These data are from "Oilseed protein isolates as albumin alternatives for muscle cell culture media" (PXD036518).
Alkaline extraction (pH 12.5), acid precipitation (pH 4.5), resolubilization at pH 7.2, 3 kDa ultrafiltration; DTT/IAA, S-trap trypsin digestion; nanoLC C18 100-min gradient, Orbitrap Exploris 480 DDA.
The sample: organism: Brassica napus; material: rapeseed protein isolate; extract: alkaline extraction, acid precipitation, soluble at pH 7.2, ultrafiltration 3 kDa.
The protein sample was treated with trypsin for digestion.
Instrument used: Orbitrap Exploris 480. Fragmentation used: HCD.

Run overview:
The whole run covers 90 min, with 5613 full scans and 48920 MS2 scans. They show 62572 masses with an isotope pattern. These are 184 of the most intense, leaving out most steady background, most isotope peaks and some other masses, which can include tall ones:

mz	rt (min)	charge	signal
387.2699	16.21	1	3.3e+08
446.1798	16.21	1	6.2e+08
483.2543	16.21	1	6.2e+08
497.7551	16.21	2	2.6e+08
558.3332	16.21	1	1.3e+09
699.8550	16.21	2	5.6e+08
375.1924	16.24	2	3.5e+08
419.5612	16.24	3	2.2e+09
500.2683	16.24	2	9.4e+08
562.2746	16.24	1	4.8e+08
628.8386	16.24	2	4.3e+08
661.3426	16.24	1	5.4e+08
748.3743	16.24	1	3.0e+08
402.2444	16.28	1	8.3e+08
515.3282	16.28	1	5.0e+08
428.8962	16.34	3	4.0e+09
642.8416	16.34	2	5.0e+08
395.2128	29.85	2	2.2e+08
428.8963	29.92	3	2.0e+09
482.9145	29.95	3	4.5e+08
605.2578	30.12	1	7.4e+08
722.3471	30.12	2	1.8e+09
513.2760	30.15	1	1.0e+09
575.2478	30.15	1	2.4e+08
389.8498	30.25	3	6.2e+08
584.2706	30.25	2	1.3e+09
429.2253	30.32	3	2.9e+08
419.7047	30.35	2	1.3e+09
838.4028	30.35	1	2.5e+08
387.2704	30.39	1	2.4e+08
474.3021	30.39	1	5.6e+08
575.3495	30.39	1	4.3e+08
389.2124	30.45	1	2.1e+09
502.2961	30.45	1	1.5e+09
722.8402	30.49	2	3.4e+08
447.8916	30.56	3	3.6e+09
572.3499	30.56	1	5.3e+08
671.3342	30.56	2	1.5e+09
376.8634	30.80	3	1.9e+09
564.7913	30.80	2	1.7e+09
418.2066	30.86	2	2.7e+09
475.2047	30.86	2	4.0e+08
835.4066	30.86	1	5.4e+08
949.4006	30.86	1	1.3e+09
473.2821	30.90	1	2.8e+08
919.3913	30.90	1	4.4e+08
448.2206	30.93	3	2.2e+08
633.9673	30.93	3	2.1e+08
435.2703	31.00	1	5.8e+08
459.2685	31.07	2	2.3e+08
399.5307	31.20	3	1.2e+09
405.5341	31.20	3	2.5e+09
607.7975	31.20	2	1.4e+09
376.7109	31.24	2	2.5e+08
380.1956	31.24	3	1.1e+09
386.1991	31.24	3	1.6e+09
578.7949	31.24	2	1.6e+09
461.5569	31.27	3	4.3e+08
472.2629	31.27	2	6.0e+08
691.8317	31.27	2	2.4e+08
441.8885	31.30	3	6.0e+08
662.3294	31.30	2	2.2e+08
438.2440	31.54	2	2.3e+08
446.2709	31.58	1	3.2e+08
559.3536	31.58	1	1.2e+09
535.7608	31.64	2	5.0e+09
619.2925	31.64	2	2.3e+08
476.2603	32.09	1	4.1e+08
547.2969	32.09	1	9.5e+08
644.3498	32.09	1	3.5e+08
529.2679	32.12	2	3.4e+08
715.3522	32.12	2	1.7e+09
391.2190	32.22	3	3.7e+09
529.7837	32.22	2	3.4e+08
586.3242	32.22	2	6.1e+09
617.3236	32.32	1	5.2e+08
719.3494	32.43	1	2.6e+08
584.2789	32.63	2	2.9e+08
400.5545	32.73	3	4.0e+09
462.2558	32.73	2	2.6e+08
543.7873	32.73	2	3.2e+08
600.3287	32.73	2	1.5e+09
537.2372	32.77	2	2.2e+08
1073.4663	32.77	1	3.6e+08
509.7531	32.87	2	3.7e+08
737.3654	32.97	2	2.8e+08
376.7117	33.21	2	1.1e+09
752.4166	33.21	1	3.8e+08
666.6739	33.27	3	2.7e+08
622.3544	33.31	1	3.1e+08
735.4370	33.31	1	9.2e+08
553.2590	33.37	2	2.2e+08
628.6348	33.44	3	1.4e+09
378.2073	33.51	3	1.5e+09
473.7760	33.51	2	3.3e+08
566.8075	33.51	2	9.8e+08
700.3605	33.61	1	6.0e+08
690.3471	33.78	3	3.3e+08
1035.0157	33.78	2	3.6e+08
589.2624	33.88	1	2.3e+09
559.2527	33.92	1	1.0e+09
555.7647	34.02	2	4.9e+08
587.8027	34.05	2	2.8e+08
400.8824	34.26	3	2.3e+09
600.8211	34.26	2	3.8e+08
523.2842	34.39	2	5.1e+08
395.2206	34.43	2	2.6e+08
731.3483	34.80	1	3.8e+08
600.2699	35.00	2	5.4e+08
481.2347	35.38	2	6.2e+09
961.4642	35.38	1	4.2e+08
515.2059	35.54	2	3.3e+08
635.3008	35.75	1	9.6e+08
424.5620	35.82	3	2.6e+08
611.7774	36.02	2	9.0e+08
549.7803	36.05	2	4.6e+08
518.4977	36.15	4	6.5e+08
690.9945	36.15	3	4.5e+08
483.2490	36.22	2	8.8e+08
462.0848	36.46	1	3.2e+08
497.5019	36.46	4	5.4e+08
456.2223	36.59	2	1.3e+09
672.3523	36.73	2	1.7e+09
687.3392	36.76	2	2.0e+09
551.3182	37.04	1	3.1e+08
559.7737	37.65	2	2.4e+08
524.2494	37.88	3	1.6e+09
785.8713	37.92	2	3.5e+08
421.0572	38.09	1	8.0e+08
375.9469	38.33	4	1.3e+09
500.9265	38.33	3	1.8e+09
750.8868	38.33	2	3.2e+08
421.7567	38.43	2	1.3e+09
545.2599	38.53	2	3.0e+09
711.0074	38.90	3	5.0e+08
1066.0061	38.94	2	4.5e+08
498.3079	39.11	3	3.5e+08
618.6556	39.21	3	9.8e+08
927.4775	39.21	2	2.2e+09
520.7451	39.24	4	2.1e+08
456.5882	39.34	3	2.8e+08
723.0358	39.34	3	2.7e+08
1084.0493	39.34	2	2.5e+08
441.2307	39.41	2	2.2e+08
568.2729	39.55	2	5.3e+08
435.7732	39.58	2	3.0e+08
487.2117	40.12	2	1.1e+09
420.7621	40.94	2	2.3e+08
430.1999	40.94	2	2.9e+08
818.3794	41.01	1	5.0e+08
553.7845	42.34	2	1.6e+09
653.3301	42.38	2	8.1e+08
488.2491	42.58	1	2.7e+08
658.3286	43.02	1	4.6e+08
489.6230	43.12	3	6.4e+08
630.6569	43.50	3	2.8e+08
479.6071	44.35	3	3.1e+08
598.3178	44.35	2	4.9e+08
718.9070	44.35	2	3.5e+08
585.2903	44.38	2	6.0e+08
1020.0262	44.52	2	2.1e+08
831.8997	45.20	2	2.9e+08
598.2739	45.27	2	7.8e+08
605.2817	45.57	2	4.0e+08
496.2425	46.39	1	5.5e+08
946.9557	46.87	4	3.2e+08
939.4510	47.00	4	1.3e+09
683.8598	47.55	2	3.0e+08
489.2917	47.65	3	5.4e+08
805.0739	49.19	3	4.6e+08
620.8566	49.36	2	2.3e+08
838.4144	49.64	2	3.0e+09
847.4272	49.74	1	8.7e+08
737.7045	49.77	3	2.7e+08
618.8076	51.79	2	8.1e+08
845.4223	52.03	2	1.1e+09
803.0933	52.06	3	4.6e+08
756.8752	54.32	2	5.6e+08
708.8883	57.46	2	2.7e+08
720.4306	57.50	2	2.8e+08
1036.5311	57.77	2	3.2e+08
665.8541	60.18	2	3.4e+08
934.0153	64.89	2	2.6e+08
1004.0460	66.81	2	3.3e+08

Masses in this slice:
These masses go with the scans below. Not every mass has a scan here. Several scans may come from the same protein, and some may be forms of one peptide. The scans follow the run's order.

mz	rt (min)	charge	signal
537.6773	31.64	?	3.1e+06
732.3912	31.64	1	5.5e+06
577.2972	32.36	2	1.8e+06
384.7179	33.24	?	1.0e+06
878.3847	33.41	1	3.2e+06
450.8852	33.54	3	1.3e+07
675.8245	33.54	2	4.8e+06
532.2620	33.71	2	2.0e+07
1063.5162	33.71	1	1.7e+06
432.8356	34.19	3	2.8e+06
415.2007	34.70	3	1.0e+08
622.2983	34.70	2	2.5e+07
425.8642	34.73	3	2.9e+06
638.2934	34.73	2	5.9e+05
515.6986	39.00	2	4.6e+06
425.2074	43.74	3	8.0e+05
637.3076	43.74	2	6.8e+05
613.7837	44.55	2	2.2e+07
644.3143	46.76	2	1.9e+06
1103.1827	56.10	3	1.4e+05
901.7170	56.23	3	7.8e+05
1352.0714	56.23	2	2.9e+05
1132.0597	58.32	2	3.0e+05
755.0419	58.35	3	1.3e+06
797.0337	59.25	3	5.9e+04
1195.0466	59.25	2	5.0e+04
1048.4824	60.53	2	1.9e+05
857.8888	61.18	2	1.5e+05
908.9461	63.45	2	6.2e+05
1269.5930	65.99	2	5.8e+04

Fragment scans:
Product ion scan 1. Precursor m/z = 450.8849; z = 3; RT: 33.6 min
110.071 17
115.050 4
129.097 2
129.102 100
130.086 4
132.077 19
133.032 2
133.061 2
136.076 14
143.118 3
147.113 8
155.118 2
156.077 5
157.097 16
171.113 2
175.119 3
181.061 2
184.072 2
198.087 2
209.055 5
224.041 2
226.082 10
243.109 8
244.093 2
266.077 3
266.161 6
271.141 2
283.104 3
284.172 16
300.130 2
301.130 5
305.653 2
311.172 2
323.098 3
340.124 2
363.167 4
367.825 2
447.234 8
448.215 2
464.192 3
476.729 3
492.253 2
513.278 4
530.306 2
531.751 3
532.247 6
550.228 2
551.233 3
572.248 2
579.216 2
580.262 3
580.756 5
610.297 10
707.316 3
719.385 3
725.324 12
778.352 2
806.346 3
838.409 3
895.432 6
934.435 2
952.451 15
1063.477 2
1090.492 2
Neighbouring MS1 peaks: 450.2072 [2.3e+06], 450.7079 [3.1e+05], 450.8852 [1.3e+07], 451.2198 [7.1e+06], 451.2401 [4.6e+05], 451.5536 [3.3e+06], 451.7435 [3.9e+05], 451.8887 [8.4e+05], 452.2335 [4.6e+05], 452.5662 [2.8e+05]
Potential peptides:
  GVNQGGLDYYHK	0.99
Source protein: Myrosinase (Q00326)
Ions assigned: 147.113: y1 | 284.172: y2 | 447.234: y3 | 610.297: y4 | 305.653: y4++ | 725.324: y5 | 363.167: y5++ | 838.409: y6 | 895.432: y7 | 448.215: y7++ | 952.451: y8 | 476.729: y8++ | 157.097: b2 | 271.141: b3 | 130.086: y1-NH3 | 266.161: y2-H2O | 707.316: y5-H2O | 934.435: y8-H2O | 1063.477: y9-NH3 | 531.751: y9-H2O++ | 532.247: y9-NH3++ | 129.102: a2 | 115.050: internal GG | 143.118: internal GL-CO | 171.113: internal GL | 243.109: internal NQ | 300.130: internal NQG | 301.130: internal YH | 464.192: internal YYH | 579.216: internal DYYH | 110.071: Imm-H | 136.076: Imm-Y

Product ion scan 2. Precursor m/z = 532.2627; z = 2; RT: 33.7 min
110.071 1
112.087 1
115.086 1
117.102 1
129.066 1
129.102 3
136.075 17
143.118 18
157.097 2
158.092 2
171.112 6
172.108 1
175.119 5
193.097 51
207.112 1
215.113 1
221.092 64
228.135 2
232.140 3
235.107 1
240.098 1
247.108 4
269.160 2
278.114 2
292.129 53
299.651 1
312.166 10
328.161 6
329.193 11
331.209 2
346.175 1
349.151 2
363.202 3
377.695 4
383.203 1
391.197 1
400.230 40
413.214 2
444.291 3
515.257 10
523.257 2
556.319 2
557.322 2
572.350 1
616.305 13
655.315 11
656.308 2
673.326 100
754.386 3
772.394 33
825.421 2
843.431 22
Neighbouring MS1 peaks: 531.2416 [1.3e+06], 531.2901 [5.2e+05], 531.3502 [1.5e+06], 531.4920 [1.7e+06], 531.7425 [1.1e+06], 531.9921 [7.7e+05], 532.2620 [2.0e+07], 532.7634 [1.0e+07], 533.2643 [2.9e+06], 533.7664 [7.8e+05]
Potential peptides:
  GYAVGTDAPGR	0.99
Source protein: a variant or close relative of Myrosinase (Q00326)
Ions assigned: 175.119: y1 | 232.140: y2 | 329.193: y3 | 400.230: y4 | 515.257: y5 | 616.305: y6 | 673.326: y7 | 772.394: y8 | 843.431: y9 | 221.092: b2 | 292.129: b3 | 391.197: b4 | 158.092: y1-NH3 | 215.113: y2-NH3 | 312.166: y3-NH3 | 383.203: y4-NH3 | 299.651: y6-H2O++ | 655.315: y7-H2O | 328.161: y7-H2O++ | 754.386: y8-H2O | 377.695: y8-H2O++ | 825.421: y9-H2O | 413.214: y9-H2O++ | 193.097: a2 | 363.202: a4 | 523.257: precursor-H2O++ | 129.102: internal VG-CO | 143.118: internal AV-CO | 157.097: internal VG | 171.112: internal AV | 207.112: internal YA-CO | 228.135: internal AVG | 235.107: internal YA | 112.087: Imm-R-NH3 | 136.075: Imm-Y

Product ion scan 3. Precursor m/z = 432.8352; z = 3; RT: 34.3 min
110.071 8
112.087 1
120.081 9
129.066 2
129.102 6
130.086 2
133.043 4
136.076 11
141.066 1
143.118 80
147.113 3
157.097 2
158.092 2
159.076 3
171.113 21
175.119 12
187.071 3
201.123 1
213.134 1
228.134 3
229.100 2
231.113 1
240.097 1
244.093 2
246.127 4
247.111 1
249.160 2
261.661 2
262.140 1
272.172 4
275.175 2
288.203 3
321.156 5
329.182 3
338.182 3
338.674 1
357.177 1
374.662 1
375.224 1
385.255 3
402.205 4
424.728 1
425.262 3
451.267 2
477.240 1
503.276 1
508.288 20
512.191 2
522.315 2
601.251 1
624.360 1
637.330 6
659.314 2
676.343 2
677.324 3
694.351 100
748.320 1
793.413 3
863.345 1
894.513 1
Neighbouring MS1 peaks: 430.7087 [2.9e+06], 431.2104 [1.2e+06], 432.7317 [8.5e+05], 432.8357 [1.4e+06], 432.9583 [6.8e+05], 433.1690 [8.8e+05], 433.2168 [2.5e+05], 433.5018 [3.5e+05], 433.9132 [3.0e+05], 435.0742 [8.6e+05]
Potential peptides:
  C(+57.02)LC(+57.02)DFC(+57.02)RHE	0.70
  something else	0.30
Source protein: BnaA04g25150D protein (BnaA04g25150D, A0A078GZ46), if the peptide is right
Ions assigned: 601.251: y4 | 748.320: y5 | 374.662: y5++ | 863.345: y6 | 512.191: y7++ | 133.043: a1 | 246.127: a2 | 110.071: Imm-H | 112.087: Imm-R-NH3 | 120.081: Imm-F

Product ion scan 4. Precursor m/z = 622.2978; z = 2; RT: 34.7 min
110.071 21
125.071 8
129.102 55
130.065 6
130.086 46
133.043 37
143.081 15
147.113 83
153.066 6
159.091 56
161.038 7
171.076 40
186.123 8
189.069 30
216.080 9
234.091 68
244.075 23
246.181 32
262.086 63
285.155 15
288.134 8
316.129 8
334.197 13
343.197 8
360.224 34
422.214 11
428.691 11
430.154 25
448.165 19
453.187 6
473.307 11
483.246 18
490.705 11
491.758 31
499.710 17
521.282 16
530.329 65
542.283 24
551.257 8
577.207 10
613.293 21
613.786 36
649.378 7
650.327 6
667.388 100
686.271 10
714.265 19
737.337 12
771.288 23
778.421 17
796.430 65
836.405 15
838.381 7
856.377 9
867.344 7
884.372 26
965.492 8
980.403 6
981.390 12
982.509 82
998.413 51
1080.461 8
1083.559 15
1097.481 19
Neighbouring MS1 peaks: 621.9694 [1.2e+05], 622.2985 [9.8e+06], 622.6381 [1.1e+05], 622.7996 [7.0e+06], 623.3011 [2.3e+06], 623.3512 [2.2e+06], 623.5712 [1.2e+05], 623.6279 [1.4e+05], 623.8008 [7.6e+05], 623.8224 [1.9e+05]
Potential peptides:
  C(+57.02)TWEHGINVK	0.99
Source protein: BnaA04g25150D protein (BnaA04g25150D, A0A078GZ46)
Ions assigned: 147.113: y1 | 246.181: y2 | 360.224: y3 | 473.307: y4 | 530.329: y5 | 667.388: y6 | 334.197: y6++ | 796.430: y7 | 982.509: y8 | 491.758: y8++ | 1083.559: y9 | 542.283: y9++ | 262.086: b2 | 448.165: b3 | 577.207: b4 | 714.265: b5 | 771.288: b6 | 884.372: b7 | 998.413: b8 | 499.710: b8++ | 1097.481: b9 | 129.102: y1-H2O | 130.086: y1-NH3 | 343.197: y3-NH3 | 778.421: y7-H2O | 965.492: y8-NH3 | 483.246: y8-NH3++ | 244.075: b2-H2O | 430.154: b3-H2O | 980.403: b8-H2O | 981.390: b8-NH3 | 490.705: b8-H2O++ | 1080.461: b9-NH3 | 133.043: a1 | 234.091: a2 | 686.271: a5 | 856.377: a7 | 613.293: precursor-H2O++ | 613.786: precursor-NH3++ | 285.155: internal GIN | 288.134: internal TW | 316.129: internal WE | 422.214: internal HGIN | 453.187: internal WEH | 110.071: Imm-H | 159.091: Imm-W

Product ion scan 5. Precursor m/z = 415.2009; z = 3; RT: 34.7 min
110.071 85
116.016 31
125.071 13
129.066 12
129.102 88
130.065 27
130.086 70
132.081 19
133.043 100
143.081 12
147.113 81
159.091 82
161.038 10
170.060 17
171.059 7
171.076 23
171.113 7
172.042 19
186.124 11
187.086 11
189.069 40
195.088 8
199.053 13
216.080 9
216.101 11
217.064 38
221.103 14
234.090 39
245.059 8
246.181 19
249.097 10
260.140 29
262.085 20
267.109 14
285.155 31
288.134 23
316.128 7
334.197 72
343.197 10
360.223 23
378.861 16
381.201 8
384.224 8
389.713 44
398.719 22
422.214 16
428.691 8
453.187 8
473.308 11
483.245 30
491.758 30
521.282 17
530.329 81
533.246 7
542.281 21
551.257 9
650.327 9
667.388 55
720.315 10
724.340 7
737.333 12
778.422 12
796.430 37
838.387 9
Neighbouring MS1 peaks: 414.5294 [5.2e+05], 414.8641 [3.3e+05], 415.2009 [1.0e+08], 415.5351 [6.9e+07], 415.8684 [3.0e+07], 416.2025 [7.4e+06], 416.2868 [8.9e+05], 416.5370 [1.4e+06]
The same neutral mass as scan 4, at another charge and at about the same time. Shared peaks include that scan's y3, y4, y5, y6, y6++, y7, y8++ and y9++.
Potential peptides:
  C(+57.02)TWEHGINVK	0.99
Source protein: BnaA04g25150D protein (BnaA04g25150D, A0A078GZ46)
Ions assigned: 147.113: y1 | 246.181: y2 | 360.223: y3 | 473.308: y4 | 530.329: y5 | 667.388: y6 | 334.197: y6++ | 796.430: y7 | 398.719: y7++ | 491.758: y8++ | 542.281: y9++ | 262.085: b2 | 129.102: y1-H2O | 130.086: y1-NH3 | 343.197: y3-NH3 | 778.422: y7-H2O | 389.713: y7-H2O++ | 483.245: y8-NH3++ | 133.043: a1 | 234.090: a2 | 171.113: internal GI | 195.088: internal HG | 249.097: internal EH-H2O | 260.140: internal TW-CO | 267.109: internal EH | 285.155: internal GIN | 288.134: internal TW | 316.128: internal WE | 384.224: internal GINV | 422.214: internal HGIN | 453.187: internal WEH | 110.071: Imm-H | 159.091: Imm-W

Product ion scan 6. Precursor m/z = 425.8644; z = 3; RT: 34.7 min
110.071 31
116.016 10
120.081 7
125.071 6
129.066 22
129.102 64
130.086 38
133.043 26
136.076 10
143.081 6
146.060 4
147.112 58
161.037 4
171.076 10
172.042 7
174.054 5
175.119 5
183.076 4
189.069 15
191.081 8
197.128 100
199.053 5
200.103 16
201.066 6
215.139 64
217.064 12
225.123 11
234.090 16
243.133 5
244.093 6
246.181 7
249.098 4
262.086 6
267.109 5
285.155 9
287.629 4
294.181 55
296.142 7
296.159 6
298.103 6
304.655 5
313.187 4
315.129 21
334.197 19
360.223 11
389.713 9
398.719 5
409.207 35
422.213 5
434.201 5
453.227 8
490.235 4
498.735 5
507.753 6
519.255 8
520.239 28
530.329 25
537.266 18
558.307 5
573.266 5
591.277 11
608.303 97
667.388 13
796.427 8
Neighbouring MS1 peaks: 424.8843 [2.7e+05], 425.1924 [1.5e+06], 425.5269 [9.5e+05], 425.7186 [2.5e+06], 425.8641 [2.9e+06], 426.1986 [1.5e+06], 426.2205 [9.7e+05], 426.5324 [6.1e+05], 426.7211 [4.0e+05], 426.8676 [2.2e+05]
Relative to scan 4, the neutral mass is about 31.99 Da heavier. Recurring here: that scan's b2, y1, y2, y3, y5, y6, y6++ and y7. Shifted by that mass, divided by the ion's charge: scan 4's y8++ to 507.753.
Potential peptides:
  C(+57.02)TW(+31.99)EHGINVK	0.90
Source protein: BnaA04g25150D protein (BnaA04g25150D, A0A078GZ46)
Ions assigned: 147.112: y1 | 246.181: y2 | 360.223: y3 | 530.329: y5 | 667.388: y6 | 334.197: y6++ | 796.427: y7 | 398.719: y7++ | 507.753: y8++ | 262.086: b2 | 129.102: y1-H2O | 130.086: y1-NH3 | 389.713: y7-H2O++ | 133.043: a1 | 234.090: a2 | 285.155: internal GIN | 422.213: internal HGIN | 110.071: Imm-H

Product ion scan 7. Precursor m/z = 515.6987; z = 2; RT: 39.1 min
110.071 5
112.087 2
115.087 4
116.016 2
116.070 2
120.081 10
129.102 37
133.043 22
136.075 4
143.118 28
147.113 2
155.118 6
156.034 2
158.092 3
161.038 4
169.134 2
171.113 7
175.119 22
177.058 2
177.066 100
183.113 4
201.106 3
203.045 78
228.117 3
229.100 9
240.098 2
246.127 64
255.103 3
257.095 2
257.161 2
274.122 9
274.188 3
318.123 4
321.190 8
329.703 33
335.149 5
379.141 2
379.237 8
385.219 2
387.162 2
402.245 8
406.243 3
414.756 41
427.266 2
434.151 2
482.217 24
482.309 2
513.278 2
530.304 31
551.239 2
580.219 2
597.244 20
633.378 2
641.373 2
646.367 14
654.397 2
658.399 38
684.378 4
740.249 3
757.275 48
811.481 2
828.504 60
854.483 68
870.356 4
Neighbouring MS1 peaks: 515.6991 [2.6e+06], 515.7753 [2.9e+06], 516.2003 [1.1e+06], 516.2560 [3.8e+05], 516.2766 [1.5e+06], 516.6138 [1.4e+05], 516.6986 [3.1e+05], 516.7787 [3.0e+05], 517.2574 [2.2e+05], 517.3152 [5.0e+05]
Potential peptides:
  C(+57.02)LC(+57.02)DFC(+57.02)R	0.99
Source protein: BnaA04g25150D protein (BnaA04g25150D, A0A078GZ46)
Ions assigned: 175.119: y1 | 335.149: y2 | 482.217: y3 | 597.244: y4 | 757.275: y5 | 379.141: y5++ | 870.356: y6 | 274.122: b2 | 434.151: b3 | 158.092: y1-NH3 | 318.123: y2-NH3 | 580.219: y4-NH3 | 740.249: y5-NH3 | 133.043: a1 | 246.127: a2 | 112.087: Imm-R-NH3 | 120.081: Imm-F

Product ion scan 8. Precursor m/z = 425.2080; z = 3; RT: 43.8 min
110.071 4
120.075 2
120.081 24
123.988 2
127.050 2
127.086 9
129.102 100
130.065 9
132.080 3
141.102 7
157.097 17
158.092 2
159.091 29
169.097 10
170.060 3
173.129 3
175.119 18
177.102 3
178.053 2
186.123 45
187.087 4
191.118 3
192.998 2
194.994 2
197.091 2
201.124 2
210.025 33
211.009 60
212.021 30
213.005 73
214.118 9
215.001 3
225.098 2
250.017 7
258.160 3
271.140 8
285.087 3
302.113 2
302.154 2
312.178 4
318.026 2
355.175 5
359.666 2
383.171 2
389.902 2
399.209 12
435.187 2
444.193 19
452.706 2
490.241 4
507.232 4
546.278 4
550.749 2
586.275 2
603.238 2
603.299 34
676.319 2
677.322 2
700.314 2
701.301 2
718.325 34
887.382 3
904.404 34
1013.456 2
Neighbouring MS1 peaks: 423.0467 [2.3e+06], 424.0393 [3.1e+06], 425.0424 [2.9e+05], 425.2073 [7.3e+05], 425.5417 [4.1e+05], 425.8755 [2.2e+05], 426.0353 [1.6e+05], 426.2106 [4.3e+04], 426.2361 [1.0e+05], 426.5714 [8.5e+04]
Potential peptides:
  GVNVWDGFSHR	0.99
Source protein: Myrosinase (Q00326)
Ions assigned: 175.119: y1 | 312.178: y2 | 399.209: y3 | 546.278: y4 | 603.299: y5 | 302.154: y5++ | 718.325: y6 | 359.666: y6++ | 904.404: y7 | 452.706: y7++ | 157.097: b2 | 271.140: b3 | 158.092: y1-NH3 | 586.275: y5-NH3 | 700.314: y6-H2O | 701.301: y6-NH3 | 887.382: y7-NH3 | 444.193: y7-NH3++ | 550.749: y9-NH3++ | 129.102: a2 | 186.123: internal VN-CO | 214.118: internal VN | 225.098: internal SH | 302.113: internal WD | 110.071: Imm-H | 120.081: Imm-F | 159.091: Imm-W

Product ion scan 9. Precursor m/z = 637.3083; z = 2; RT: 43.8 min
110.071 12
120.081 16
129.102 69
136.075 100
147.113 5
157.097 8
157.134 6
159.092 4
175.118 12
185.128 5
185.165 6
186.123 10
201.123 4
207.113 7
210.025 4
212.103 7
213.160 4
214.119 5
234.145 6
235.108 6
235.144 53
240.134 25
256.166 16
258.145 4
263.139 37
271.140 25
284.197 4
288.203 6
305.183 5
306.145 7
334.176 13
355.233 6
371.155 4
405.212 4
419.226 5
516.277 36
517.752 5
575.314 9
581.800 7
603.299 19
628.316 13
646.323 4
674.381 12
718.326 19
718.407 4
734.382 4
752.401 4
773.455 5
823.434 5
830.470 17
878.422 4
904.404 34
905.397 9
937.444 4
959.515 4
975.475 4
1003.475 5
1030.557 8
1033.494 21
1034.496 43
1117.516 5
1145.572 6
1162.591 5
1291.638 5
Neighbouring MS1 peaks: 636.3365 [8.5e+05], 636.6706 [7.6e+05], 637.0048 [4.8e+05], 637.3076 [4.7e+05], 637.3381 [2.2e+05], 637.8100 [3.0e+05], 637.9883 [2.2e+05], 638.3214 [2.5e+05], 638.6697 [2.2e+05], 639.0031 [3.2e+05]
The same neutral mass as scan 8, at another charge and at about the same time. The peaks in common include scan 8's b2, b3, y1, y5, y6 and y7.
Potential peptides:
  GVNVWDGFSHR	0.99
Source protein: Myrosinase (Q00326)
Ions assigned: 175.118: y1 | 603.299: y5 | 718.326: y6 | 904.404: y7 | 1003.475: y8 | 1117.516: y9 | 157.097: b2 | 271.140: b3 | 129.102: a2 | 110.071: Imm-H | 120.081: Imm-F | 159.092: Imm-W
Another precursor seems to contribute: VYAAIVEKPSDAFPNASK (3+), giving 147.113: y1 | 234.145: y2 | 263.139: b2 | 305.183: y3 | 334.176: b3 | 405.212: b4 | 419.226: y4 | 516.277: y5 | 734.382: y7 | 1033.494: y10

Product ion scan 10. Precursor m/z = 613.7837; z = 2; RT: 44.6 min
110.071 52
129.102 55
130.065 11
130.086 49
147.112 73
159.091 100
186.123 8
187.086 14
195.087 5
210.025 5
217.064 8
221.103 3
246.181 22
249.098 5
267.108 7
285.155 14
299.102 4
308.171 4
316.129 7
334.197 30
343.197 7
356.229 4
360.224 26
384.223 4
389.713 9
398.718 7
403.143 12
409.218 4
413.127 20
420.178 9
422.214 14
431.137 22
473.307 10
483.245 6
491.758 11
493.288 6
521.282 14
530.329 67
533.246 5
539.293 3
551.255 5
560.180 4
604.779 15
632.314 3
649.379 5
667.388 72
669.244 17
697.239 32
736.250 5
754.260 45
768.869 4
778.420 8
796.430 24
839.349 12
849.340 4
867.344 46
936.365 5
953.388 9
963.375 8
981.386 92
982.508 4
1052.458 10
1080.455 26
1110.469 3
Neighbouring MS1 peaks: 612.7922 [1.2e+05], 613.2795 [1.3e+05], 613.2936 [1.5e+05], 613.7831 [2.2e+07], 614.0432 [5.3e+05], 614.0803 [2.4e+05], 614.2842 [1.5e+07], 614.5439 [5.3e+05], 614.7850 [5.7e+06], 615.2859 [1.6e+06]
Compared with scan 5, this peptide measures about 17.03 Da lighter. Shared peaks include scan 5's y3, y4, y5, y6, y6++, y7, y7++ and y8++.
Potential peptides:
  C(+39.99)TWEHGINVK	0.75
  something else	0.25
Source protein: BnaA04g25150D protein (BnaA04g25150D, A0A078GZ46), if the peptide is right
Ions assigned: 147.112: y1 | 246.181: y2 | 360.224: y3 | 473.307: y4 | 530.329: y5 | 667.388: y6 | 334.197: y6++ | 796.430: y7 | 398.718: y7++ | 982.508: y8 | 491.758: y8++ | 431.137: b3 | 560.180: b4 | 697.239: b5 | 754.260: b6 | 867.344: b7 | 981.386: b8 | 1080.455: b9 | 129.102: y1-H2O | 130.086: y1-NH3 | 343.197: y3-NH3 | 778.420: y7-H2O | 389.713: y7-H2O++ | 483.245: y8-NH3++ | 413.127: b3-H2O | 736.250: b6-H2O | 849.340: b7-H2O | 963.375: b8-H2O | 217.064: a2 | 403.143: a3 | 669.244: a5 | 839.349: a7 | 953.388: a8 | 1052.458: a9 | 604.779: precursor-H2O++ | 195.087: internal HG | 249.098: internal EH-H2O | 267.108: internal EH | 285.155: internal GIN | 308.171: internal HGI | 316.129: internal WE | 384.223: internal GINV | 422.214: internal HGIN | 110.071: Imm-H | 159.091: Imm-W

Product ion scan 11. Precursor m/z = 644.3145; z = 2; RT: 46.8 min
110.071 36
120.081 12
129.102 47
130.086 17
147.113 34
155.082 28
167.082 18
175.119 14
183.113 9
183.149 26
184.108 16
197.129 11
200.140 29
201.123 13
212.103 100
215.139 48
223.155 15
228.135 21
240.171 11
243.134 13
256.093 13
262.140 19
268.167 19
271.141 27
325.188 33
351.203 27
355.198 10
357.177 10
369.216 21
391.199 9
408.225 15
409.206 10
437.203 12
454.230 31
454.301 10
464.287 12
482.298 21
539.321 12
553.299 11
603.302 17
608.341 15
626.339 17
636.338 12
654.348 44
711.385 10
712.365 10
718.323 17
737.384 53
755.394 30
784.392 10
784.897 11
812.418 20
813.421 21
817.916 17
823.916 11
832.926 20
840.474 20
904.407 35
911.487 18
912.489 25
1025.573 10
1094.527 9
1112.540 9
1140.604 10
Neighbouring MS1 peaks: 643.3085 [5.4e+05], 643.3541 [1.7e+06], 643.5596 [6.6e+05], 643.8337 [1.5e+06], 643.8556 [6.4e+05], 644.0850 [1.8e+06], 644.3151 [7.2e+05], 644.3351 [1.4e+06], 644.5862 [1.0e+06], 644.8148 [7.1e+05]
Potential peptides:
  GVNIWDGFSHR	0.75
  something else	0.25
Source protein: a variant or close relative of Myrosinase (Q00326), if the peptide is right
Ions assigned: 175.119: y1 | 603.302: y5 | 718.323: y6 | 904.407: y7 | 271.141: b3 | 129.102: a2 | 110.071: Imm-H | 120.081: Imm-F

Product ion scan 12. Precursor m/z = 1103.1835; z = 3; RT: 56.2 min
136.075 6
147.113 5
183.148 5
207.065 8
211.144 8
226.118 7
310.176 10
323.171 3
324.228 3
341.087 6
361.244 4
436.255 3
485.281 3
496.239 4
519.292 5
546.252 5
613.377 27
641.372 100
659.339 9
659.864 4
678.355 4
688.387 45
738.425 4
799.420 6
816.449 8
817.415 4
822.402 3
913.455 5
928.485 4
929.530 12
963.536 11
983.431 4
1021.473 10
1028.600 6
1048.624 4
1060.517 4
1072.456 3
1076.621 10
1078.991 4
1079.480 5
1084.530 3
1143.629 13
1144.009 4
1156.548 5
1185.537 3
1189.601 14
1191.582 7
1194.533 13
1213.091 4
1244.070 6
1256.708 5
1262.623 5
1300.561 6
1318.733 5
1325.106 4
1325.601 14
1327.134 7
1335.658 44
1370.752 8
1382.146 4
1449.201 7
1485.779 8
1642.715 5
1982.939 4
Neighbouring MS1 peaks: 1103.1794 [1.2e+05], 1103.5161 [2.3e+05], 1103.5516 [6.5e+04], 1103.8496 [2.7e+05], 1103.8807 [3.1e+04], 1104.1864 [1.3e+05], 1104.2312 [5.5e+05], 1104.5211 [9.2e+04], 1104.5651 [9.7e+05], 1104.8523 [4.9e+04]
Potential peptides:
  YGDPLIYVTEN(+0.98)GFSTPSEENREQAIADYK	0.85
  something else	0.15
Source protein: a variant or close relative of Myrosinase (Q00326)
Ions assigned: 147.113: y1 | 310.176: y2 | 496.239: y4 | 1021.473: y18++ | 1078.991: y19++ | 1325.106: y23++ | 546.252: b5 | 659.339: b6 | 822.402: b7 | 1189.601: y10-H2O | 136.075: Imm-Y

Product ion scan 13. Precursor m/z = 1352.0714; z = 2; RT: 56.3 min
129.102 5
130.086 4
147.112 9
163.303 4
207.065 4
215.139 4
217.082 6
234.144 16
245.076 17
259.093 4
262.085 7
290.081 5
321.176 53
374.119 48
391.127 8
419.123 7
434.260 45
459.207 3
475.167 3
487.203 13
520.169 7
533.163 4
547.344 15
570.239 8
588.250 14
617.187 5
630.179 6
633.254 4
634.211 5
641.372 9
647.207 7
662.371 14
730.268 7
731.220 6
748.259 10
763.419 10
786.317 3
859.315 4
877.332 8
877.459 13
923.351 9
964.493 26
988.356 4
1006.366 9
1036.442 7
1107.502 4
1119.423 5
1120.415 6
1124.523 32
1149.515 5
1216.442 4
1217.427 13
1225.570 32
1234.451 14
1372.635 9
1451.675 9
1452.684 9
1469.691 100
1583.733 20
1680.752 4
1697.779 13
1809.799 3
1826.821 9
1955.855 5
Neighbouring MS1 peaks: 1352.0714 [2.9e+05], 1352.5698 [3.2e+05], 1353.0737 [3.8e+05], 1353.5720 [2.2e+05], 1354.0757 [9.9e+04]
Potential peptides:
  DEEITC(+57.02)EENNPFTC(+57.02)SNTDILSSK	0.99
Source protein: Myrosinase (Q00326)
Ions assigned: 147.112: y1 | 234.144: y2 | 321.176: y3 | 434.260: y4 | 547.344: y5 | 662.371: y6 | 763.419: y7 | 877.459: y8 | 964.493: y9 | 1124.523: y10 | 1225.570: y11 | 1372.635: y12 | 1469.691: y13 | 1583.733: y14 | 1697.779: y15 | 1826.821: y16 | 1955.855: y17 | 245.076: b2 | 374.119: b3 | 487.203: b4 | 588.250: b5 | 1006.366: b8 | 1120.415: b9 | 1234.451: b10 | 129.102: y1-H2O | 130.086: y1-NH3 | 1107.502: y10-NH3 | 1451.675: y13-H2O | 1680.752: y15-NH3 | 1809.799: y16-NH3 | 570.239: b5-H2O | 730.268: b6-H2O | 859.315: b7-H2O | 988.356: b8-H2O | 1216.442: b10-H2O | 1217.427: b10-NH3 | 217.082: a2 | 459.207: a4 | 215.139: internal IT | 259.093: internal EE | 262.085: internal TC(+57.02) | 290.081: internal C(+57.02)E | 391.127: internal TC(+57.02)E | 419.123: internal C(+57.02)EE | 520.169: internal TC(+57.02)EE | 533.163: internal C(+57.02)EEN | 1452.684: y13-H2O isotope

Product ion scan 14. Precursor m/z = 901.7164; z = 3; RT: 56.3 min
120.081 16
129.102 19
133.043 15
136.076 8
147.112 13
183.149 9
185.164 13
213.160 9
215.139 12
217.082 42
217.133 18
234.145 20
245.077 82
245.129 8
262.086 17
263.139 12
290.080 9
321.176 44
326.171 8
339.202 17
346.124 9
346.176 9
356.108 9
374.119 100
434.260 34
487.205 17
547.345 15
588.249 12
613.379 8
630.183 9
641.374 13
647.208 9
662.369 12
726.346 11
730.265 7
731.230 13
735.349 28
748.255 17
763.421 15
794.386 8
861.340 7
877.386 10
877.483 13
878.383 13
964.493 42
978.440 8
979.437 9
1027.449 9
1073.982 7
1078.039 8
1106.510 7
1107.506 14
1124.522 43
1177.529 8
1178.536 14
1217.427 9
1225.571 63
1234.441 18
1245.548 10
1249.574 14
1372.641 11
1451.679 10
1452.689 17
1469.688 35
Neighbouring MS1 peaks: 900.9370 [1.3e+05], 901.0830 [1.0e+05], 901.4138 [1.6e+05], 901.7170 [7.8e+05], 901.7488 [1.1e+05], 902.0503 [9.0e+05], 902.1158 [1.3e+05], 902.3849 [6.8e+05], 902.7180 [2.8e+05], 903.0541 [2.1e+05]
The same neutral mass as scan 13, in a different charge state and at about the same time. The peaks in common include that scan's y5, y6, y7, y9, y10, y11, y12 and y13.
Potential peptides:
  DEEITC(+57.02)EENNPFTC(+57.02)SNTDILSSK	0.99
Source protein: Myrosinase (Q00326)
Ions assigned: 147.112: y1 | 234.145: y2 | 321.176: y3 | 434.260: y4 | 547.345: y5 | 662.369: y6 | 763.421: y7 | 964.493: y9 | 1124.522: y10 | 1225.571: y11 | 1372.641: y12 | 1469.688: y13 | 735.349: y13++ | 978.440: y17++ | 245.077: b2 | 374.119: b3 | 487.205: b4 | 588.249: b5 | 1234.441: b10 | 129.102: y1-H2O | 1106.510: y10-H2O | 1107.506: y10-NH3 | 1451.679: y13-H2O | 726.346: y13-H2O++ | 356.108: b3-H2O | 730.265: b6-H2O | 1217.427: b10-NH3 | 217.082: a2 | 346.124: a3 | 215.139: internal IT | 217.133: internal PF-CO | 245.129: internal PF | 262.086: internal TC(+57.02) | 290.080: internal C(+57.02)E | 346.176: internal PFT | 120.081: Imm-F | 133.043: Imm-C(cam)

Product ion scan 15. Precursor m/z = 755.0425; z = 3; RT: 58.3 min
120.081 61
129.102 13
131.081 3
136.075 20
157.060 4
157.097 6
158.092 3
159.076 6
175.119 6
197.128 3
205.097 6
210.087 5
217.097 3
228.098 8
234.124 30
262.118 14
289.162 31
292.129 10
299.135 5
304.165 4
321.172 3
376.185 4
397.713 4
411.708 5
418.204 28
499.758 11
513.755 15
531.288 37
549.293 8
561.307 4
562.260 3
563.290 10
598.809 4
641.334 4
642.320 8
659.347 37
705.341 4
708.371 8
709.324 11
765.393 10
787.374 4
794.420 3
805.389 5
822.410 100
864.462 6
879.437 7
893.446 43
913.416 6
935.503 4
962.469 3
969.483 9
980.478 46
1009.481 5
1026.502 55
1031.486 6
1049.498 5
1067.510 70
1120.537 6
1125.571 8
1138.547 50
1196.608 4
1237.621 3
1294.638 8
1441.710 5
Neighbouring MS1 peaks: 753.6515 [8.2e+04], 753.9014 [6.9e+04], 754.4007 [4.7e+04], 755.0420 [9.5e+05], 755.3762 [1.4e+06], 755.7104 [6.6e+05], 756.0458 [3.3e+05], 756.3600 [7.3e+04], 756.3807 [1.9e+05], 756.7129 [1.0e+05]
Potential peptides:
  NFGKDFIFGVASSAYQIEGGR	0.50
  NFGKDFLFGVASSAYQIEGGR	0.50
These differ only by I and L, which have the same mass.
Source protein: Myrosinase (Q00326)
Ions assigned for the first candidate: 175.119: y1 | 289.162: y3 | 418.204: y4 | 531.288: y5 | 659.347: y6 | 893.446: y8 | 980.478: y9 | 1067.510: y10 | 1138.547: y11 | 1237.621: y12 | 1294.638: y13 | 262.118: b2 | 562.260: b5 | 709.324: b6 | 822.410: b7 | 411.708: b7++ | 969.483: b8 | 1026.502: b9 | 513.755: b9++ | 1125.571: b10 | 563.290: b10++ | 1196.608: b11 | 598.809: b11++ | 642.320: b12++ | 1441.710: b14 | 158.092: y1-NH3 | 641.334: y6-H2O | 321.172: y6-H2O++ | 962.469: y9-H2O | 1049.498: y10-H2O | 1120.537: y11-H2O | 805.389: b7-NH3 | 1009.481: b9-NH3 | 234.124: a2 | 794.420: a7 | 129.102: internal GV-CO | 131.081: internal AS-CO | 157.097: internal GV | 159.076: internal AS | 205.097: internal FG | 292.129: internal YQ | 304.165: internal FGV | 376.185: internal DFI | 120.081: Imm-F | 136.075: Imm-Y

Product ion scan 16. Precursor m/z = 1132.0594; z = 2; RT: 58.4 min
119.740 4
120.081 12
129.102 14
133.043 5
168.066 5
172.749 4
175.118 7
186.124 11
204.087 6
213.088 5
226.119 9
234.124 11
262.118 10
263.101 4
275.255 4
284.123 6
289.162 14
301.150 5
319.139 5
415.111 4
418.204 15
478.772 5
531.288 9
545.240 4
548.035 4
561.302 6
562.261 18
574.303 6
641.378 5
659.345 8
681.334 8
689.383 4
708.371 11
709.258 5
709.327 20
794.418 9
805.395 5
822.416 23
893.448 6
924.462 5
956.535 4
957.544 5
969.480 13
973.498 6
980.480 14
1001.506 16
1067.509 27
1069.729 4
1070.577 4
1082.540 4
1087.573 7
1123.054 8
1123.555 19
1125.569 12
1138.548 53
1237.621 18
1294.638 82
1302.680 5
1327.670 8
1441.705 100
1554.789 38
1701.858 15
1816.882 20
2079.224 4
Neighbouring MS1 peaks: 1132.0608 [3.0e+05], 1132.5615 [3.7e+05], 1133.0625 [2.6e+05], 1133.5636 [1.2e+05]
Potential peptides:
  NFGKDFIFGVASSAYQIEGGR	0.50
  NFGKDFLFGVASSAYQIEGGR	0.50
These differ only by I and L, which have the same mass.
Source protein: Myrosinase (Q00326)
Ions assigned for the first candidate: 175.118: y1 | 289.162: y3 | 418.204: y4 | 531.288: y5 | 659.345: y6 | 893.448: y8 | 980.480: y9 | 1067.509: y10 | 1138.548: y11 | 1237.621: y12 | 1294.638: y13 | 1554.789: y15 | 1701.858: y16 | 1816.882: y17 | 1001.506: y19++ | 262.118: b2 | 319.139: b3 | 562.261: b5 | 709.327: b6 | 822.416: b7 | 969.480: b8 | 1125.569: b10 | 1441.705: b14 | 545.240: b5-NH3 | 805.395: b7-NH3 | 234.124: a2 | 681.334: a6 | 794.418: a7 | 1123.054: precursor-H2O++ | 1123.555: precursor-NH3++ | 186.124: internal GK | 263.101: internal DF | 301.150: internal GKD | 120.081: Imm-F

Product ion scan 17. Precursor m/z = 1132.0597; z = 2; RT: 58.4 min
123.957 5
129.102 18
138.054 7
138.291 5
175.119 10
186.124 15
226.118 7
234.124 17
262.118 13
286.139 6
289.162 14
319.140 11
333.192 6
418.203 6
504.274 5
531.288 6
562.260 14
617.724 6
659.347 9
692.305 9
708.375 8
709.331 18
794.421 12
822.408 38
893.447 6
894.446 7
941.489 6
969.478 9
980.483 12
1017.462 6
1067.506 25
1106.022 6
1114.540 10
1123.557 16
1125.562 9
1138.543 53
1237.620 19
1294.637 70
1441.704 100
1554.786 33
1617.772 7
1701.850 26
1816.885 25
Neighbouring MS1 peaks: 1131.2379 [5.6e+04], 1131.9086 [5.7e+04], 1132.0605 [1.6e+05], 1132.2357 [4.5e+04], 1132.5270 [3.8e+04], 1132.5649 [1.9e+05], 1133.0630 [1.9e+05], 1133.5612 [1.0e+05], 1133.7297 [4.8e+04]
Potential peptides:
  NFGKDFIFGVASSAYQIEGGR	0.50
  NFGKDFLFGVASSAYQIEGGR	0.50
These differ only by I and L, which have the same mass.
Source protein: Myrosinase (Q00326)
Ions assigned for the first candidate: 175.119: y1 | 289.162: y3 | 418.203: y4 | 531.288: y5 | 659.347: y6 | 893.447: y8 | 980.483: y9 | 1067.506: y10 | 1138.543: y11 | 1237.620: y12 | 1294.637: y13 | 1554.786: y15 | 1701.850: y16 | 1816.885: y17 | 262.118: b2 | 319.140: b3 | 562.260: b5 | 709.331: b6 | 822.408: b7 | 969.478: b8 | 1125.562: b10 | 1441.704: b14 | 692.305: b6-NH3 | 234.124: a2 | 794.421: a7 | 941.489: a8 | 1123.557: precursor-NH3++ | 186.124: internal GK | 333.192: internal FGK | 894.446: y8 isotope

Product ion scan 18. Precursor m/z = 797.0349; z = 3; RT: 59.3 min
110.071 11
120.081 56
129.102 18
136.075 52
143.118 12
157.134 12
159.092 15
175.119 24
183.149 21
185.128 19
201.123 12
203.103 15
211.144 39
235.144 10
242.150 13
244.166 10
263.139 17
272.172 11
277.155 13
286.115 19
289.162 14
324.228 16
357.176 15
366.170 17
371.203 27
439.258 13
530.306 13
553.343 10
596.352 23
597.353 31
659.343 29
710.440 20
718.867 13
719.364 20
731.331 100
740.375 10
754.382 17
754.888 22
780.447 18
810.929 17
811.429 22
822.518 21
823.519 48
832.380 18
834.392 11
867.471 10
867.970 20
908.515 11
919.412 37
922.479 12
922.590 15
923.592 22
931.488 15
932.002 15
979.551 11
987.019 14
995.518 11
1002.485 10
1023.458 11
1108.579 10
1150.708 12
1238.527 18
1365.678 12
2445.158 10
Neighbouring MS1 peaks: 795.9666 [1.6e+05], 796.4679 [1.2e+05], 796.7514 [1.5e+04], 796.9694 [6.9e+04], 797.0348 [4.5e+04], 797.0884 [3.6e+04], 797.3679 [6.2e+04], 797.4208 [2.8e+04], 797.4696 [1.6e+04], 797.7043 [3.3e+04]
Potential peptides:
  YGDPLIYVTEN(+0.98)GFSTPSEENR	0.90
Source protein: a variant or close relative of Myrosinase (Q00326)
Ions assigned: 175.119: y1 | 289.162: y2 | 731.331: y6 | 366.170: y6++ | 832.380: y7 | 919.412: y8 | 1238.527: y11 | 659.343: b6 | 324.228: internal PLI | 439.258: internal DPLI | 120.081: Imm-F | 136.075: Imm-Y

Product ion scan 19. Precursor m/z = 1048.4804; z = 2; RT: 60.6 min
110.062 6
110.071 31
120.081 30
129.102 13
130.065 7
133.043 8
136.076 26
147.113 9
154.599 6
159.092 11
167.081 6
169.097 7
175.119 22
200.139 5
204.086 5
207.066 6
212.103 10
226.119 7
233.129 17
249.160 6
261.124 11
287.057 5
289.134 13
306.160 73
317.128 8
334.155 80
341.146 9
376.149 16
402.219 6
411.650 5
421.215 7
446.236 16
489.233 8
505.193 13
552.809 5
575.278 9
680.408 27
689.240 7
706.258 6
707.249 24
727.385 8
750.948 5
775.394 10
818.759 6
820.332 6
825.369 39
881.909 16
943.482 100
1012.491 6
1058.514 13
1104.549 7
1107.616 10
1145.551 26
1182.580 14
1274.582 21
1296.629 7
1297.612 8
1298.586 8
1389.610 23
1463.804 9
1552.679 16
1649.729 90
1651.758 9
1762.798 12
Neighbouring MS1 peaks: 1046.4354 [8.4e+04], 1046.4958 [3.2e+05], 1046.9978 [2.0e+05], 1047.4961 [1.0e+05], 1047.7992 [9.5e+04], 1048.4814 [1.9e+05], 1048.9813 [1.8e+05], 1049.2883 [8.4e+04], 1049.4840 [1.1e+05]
Potential peptides:
  WFLPYDESDPASIEAAER	0.99
Source protein: a variant or close relative of Myrosinase (Q00326)
Ions assigned: 175.119: y1 | 446.236: y4 | 575.278: y5 | 775.394: y7 | 943.482: y9 | 1058.514: y10 | 1145.551: y11 | 1274.582: y12 | 1389.610: y13 | 1552.679: y14 | 1649.729: y15 | 825.369: y15++ | 1762.798: y16 | 881.909: y16++ | 334.155: b2 | 306.160: a2 | 169.097: internal PA | 233.129: internal PY-CO | 261.124: internal PY | 376.149: internal PYD | 489.233: internal LPYD | 505.193: internal PYDE | 707.249: internal PYDESD | 120.081: Imm-F | 136.076: Imm-Y | 159.092: Imm-W

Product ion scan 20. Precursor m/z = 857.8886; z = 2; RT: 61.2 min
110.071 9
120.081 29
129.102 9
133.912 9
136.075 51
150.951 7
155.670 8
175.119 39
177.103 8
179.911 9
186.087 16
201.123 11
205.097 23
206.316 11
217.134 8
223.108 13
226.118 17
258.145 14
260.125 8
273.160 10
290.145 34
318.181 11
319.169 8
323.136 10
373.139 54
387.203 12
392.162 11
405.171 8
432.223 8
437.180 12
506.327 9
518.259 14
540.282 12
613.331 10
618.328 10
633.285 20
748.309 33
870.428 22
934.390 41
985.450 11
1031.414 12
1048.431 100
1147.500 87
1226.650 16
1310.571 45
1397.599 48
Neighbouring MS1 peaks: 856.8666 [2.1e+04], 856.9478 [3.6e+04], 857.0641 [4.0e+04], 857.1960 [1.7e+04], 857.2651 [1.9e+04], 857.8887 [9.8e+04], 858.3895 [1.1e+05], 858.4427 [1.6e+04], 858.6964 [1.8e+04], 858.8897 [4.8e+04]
Potential peptides:
  FGLSYVNWDDLDDR	0.99
Source protein: a variant or close relative of Myrosinase (Q00326)
Ions assigned: 175.119: y1 | 290.145: y2 | 405.171: y3 | 518.259: y4 | 633.285: y5 | 748.309: y6 | 934.390: y7 | 1048.431: y8 | 1147.500: y9 | 1310.571: y10 | 1397.599: y11 | 205.097: b2 | 318.181: b3 | 1031.414: y8-NH3 | 387.203: b4-H2O | 177.103: a2 | 201.123: internal LS | 258.145: internal GLS | 120.081: Imm-F | 136.075: Imm-Y

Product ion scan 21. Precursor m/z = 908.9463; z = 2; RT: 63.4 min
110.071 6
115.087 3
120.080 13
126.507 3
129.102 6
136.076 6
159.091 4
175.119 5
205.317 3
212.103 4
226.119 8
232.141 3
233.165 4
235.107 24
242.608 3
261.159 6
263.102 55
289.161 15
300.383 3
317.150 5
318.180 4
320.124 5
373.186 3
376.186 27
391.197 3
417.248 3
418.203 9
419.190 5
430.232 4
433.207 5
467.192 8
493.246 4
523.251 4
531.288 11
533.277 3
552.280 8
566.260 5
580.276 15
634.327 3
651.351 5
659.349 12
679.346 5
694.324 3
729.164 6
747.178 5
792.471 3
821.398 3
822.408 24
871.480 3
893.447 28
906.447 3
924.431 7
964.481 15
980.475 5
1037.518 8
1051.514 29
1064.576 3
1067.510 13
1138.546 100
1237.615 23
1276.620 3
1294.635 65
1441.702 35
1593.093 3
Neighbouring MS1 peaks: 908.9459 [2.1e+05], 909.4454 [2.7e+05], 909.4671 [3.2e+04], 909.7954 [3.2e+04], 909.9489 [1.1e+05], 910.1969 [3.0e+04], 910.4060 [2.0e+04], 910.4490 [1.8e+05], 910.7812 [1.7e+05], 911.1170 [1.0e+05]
Potential peptides:
  DFIFGVASSAYQIEGGR	0.40
  DFLFGVASSAYQIEGGR	0.40
  DFIFGVSSAAYQIEGGR	0.15
Source protein: Myrosinase (Q00326)
Ions assigned for the first candidate: 175.119: y1 | 232.141: y2 | 289.161: y3 | 418.203: y4 | 531.288: y5 | 659.349: y6 | 822.408: y7 | 893.447: y8 | 980.475: y9 | 1067.510: y10 | 1138.546: y11 | 1237.615: y12 | 1294.635: y13 | 1441.702: y14 | 263.102: b2 | 376.186: b3 | 523.251: b4 | 580.276: b5 | 679.346: b6 | 1276.620: y13-H2O | 235.107: a2 | 552.280: a5 | 651.351: a6 | 233.165: internal FI-CO | 261.159: internal FI | 318.180: internal IFG | 417.248: internal IFGV | 120.080: Imm-F | 136.076: Imm-Y

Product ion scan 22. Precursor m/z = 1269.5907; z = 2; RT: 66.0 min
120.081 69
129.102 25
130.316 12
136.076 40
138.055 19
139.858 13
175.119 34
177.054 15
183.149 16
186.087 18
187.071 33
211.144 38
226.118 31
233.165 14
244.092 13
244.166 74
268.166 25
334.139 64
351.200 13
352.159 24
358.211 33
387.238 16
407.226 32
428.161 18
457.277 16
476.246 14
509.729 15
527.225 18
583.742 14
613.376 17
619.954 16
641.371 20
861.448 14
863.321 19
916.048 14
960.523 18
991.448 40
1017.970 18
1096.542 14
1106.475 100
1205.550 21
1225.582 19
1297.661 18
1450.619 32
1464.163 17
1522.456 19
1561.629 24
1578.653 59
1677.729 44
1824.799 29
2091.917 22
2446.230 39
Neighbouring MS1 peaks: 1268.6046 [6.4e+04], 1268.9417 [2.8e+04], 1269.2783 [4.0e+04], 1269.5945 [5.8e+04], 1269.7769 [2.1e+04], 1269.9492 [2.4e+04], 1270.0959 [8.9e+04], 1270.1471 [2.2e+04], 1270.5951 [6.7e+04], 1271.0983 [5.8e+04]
Potential peptides:
  GEFLGPLFVEDEVN(+0.98)GNSYYYPK	0.99
Source protein: a variant or close relative of Myrosinase (Q00326)
Ions assigned: 244.166: y2 | 407.226: y3 | 991.448: y8 | 1106.475: y9 | 1205.550: y10 | 1578.653: y13 | 1677.729: y14 | 1824.799: y15 | 1017.970: y17++ | 2091.917: y18 | 187.071: b2 | 334.139: b3 | 861.448: b8 | 960.523: b9 | 129.102: y1-H2O | 1561.629: y13-NH3 | 183.149: internal PL-CO | 211.144: internal PL | 268.166: internal LGP | 358.211: internal PLF | 457.277: internal PLFV | 120.081: Imm-F | 136.076: Imm-Y

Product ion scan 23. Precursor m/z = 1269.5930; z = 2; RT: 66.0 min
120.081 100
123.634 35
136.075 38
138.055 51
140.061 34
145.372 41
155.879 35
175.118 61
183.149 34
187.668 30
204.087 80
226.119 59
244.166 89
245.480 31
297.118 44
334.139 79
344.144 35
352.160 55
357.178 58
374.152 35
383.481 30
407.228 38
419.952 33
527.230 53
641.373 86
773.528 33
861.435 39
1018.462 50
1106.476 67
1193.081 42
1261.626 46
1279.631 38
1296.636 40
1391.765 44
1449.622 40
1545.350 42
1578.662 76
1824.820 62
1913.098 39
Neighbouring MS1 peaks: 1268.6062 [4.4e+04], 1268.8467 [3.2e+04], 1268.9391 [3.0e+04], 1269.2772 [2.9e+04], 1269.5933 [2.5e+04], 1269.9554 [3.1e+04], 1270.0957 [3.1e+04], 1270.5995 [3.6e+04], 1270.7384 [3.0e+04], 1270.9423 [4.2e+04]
The same precursor as scan 22 and at about the same time. Recurring here: scan 22's b3, b8, y2, y3, y9, y13 and y15.
Potential peptides:
  GEFLGPLFVEDEVN(+0.98)GNSYYYPK	0.60
  GEFLGPLFVEDEVNGN(+0.98)SYYYPK	0.20
  something else	0.20
Localization is not certain.
Source protein: a variant or close relative of Myrosinase (Q00326), if the peptide is right
Ions assigned for the first candidate: 244.166: y2 | 407.228: y3 | 1106.476: y9 | 1449.622: y12 | 1578.662: y13 | 1824.820: y15 | 334.139: b3 | 861.435: b8 | 344.144: internal VED | 120.081: Imm-F | 136.075: Imm-Y

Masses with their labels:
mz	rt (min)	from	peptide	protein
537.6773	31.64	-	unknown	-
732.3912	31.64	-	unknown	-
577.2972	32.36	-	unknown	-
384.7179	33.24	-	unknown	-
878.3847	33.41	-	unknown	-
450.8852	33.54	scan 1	GVNQGGLDYYHK	Myrosinase (Q00326)
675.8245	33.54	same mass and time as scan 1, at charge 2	GVNQGGLDYYHK	Myrosinase (Q00326)
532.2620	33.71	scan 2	GYAVGTDAPGR	a variant or close relative of Myrosinase (Q00326)
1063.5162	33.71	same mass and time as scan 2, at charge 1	GYAVGTDAPGR	a variant or close relative of Myrosinase (Q00326)
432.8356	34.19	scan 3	C(+57.02)LC(+57.02)DFC(+57.02)RHE (uncertain)	BnaA04g25150D protein (A0A078GZ46), if the peptide is right
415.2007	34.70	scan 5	C(+57.02)TWEHGINVK	BnaA04g25150D protein (A0A078GZ46)
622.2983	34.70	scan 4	C(+57.02)TWEHGINVK	BnaA04g25150D protein (A0A078GZ46)
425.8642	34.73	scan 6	C(+57.02)TW(+31.99)EHGINVK	BnaA04g25150D protein (A0A078GZ46)
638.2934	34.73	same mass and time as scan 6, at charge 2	C(+57.02)TW(+31.99)EHGINVK	BnaA04g25150D protein (A0A078GZ46)
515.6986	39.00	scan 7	C(+57.02)LC(+57.02)DFC(+57.02)R	BnaA04g25150D protein (A0A078GZ46)
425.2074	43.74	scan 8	GVNVWDGFSHR	Myrosinase (Q00326)
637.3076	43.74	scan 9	GVNVWDGFSHR	Myrosinase (Q00326)
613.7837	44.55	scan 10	C(+39.99)TWEHGINVK (uncertain)	BnaA04g25150D protein (A0A078GZ46), if the peptide is right
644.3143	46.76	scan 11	GVNIWDGFSHR (uncertain)	a variant or close relative of Myrosinase (Q00326), if the peptide is right
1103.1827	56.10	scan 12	YGDPLIYVTEN(+0.98)GFSTPSEENREQAIADYK	a variant or close relative of Myrosinase (Q00326)
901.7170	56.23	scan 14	DEEITC(+57.02)EENNPFTC(+57.02)SNTDILSSK	Myrosinase (Q00326)
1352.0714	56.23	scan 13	DEEITC(+57.02)EENNPFTC(+57.02)SNTDILSSK	Myrosinase (Q00326)
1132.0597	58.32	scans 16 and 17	NFGKDFIFGVASSAYQIEGGR (I or L uncertain)	Myrosinase (Q00326)
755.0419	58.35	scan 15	NFGKDFIFGVASSAYQIEGGR (I or L uncertain)	Myrosinase (Q00326)
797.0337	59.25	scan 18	YGDPLIYVTEN(+0.98)GFSTPSEENR	a variant or close relative of Myrosinase (Q00326)
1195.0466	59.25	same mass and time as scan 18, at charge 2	YGDPLIYVTEN(+0.98)GFSTPSEENR	a variant or close relative of Myrosinase (Q00326)
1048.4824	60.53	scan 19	WFLPYDESDPASIEAAER	a variant or close relative of Myrosinase (Q00326)
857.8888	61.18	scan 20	FGLSYVNWDDLDDR	a variant or close relative of Myrosinase (Q00326)
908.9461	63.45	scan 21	DFIFGVASSAYQIEGGR (I or L uncertain)	Myrosinase (Q00326)
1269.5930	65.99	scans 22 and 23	GEFLGPLFVEDEVN(+0.98)GNSYYYPK	a variant or close relative of Myrosinase (Q00326)

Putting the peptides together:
- Scans 1, 2, 8, 9, 12, 13, 14, 15, 16, 17, 18, 19, 20, 21 and 22: 11 peptides of Myrosinase (Q00326) or of its close relatives. Scans 11 and 23 may belong here too.
- Scans 4, 5, 6 and 7: 2 peptides of BnaA04g25150D protein (BnaA04g25150D, A0A078GZ46). These scans cover residues 70-86 of its 96 residues. Scans 3 and 10 may belong here too.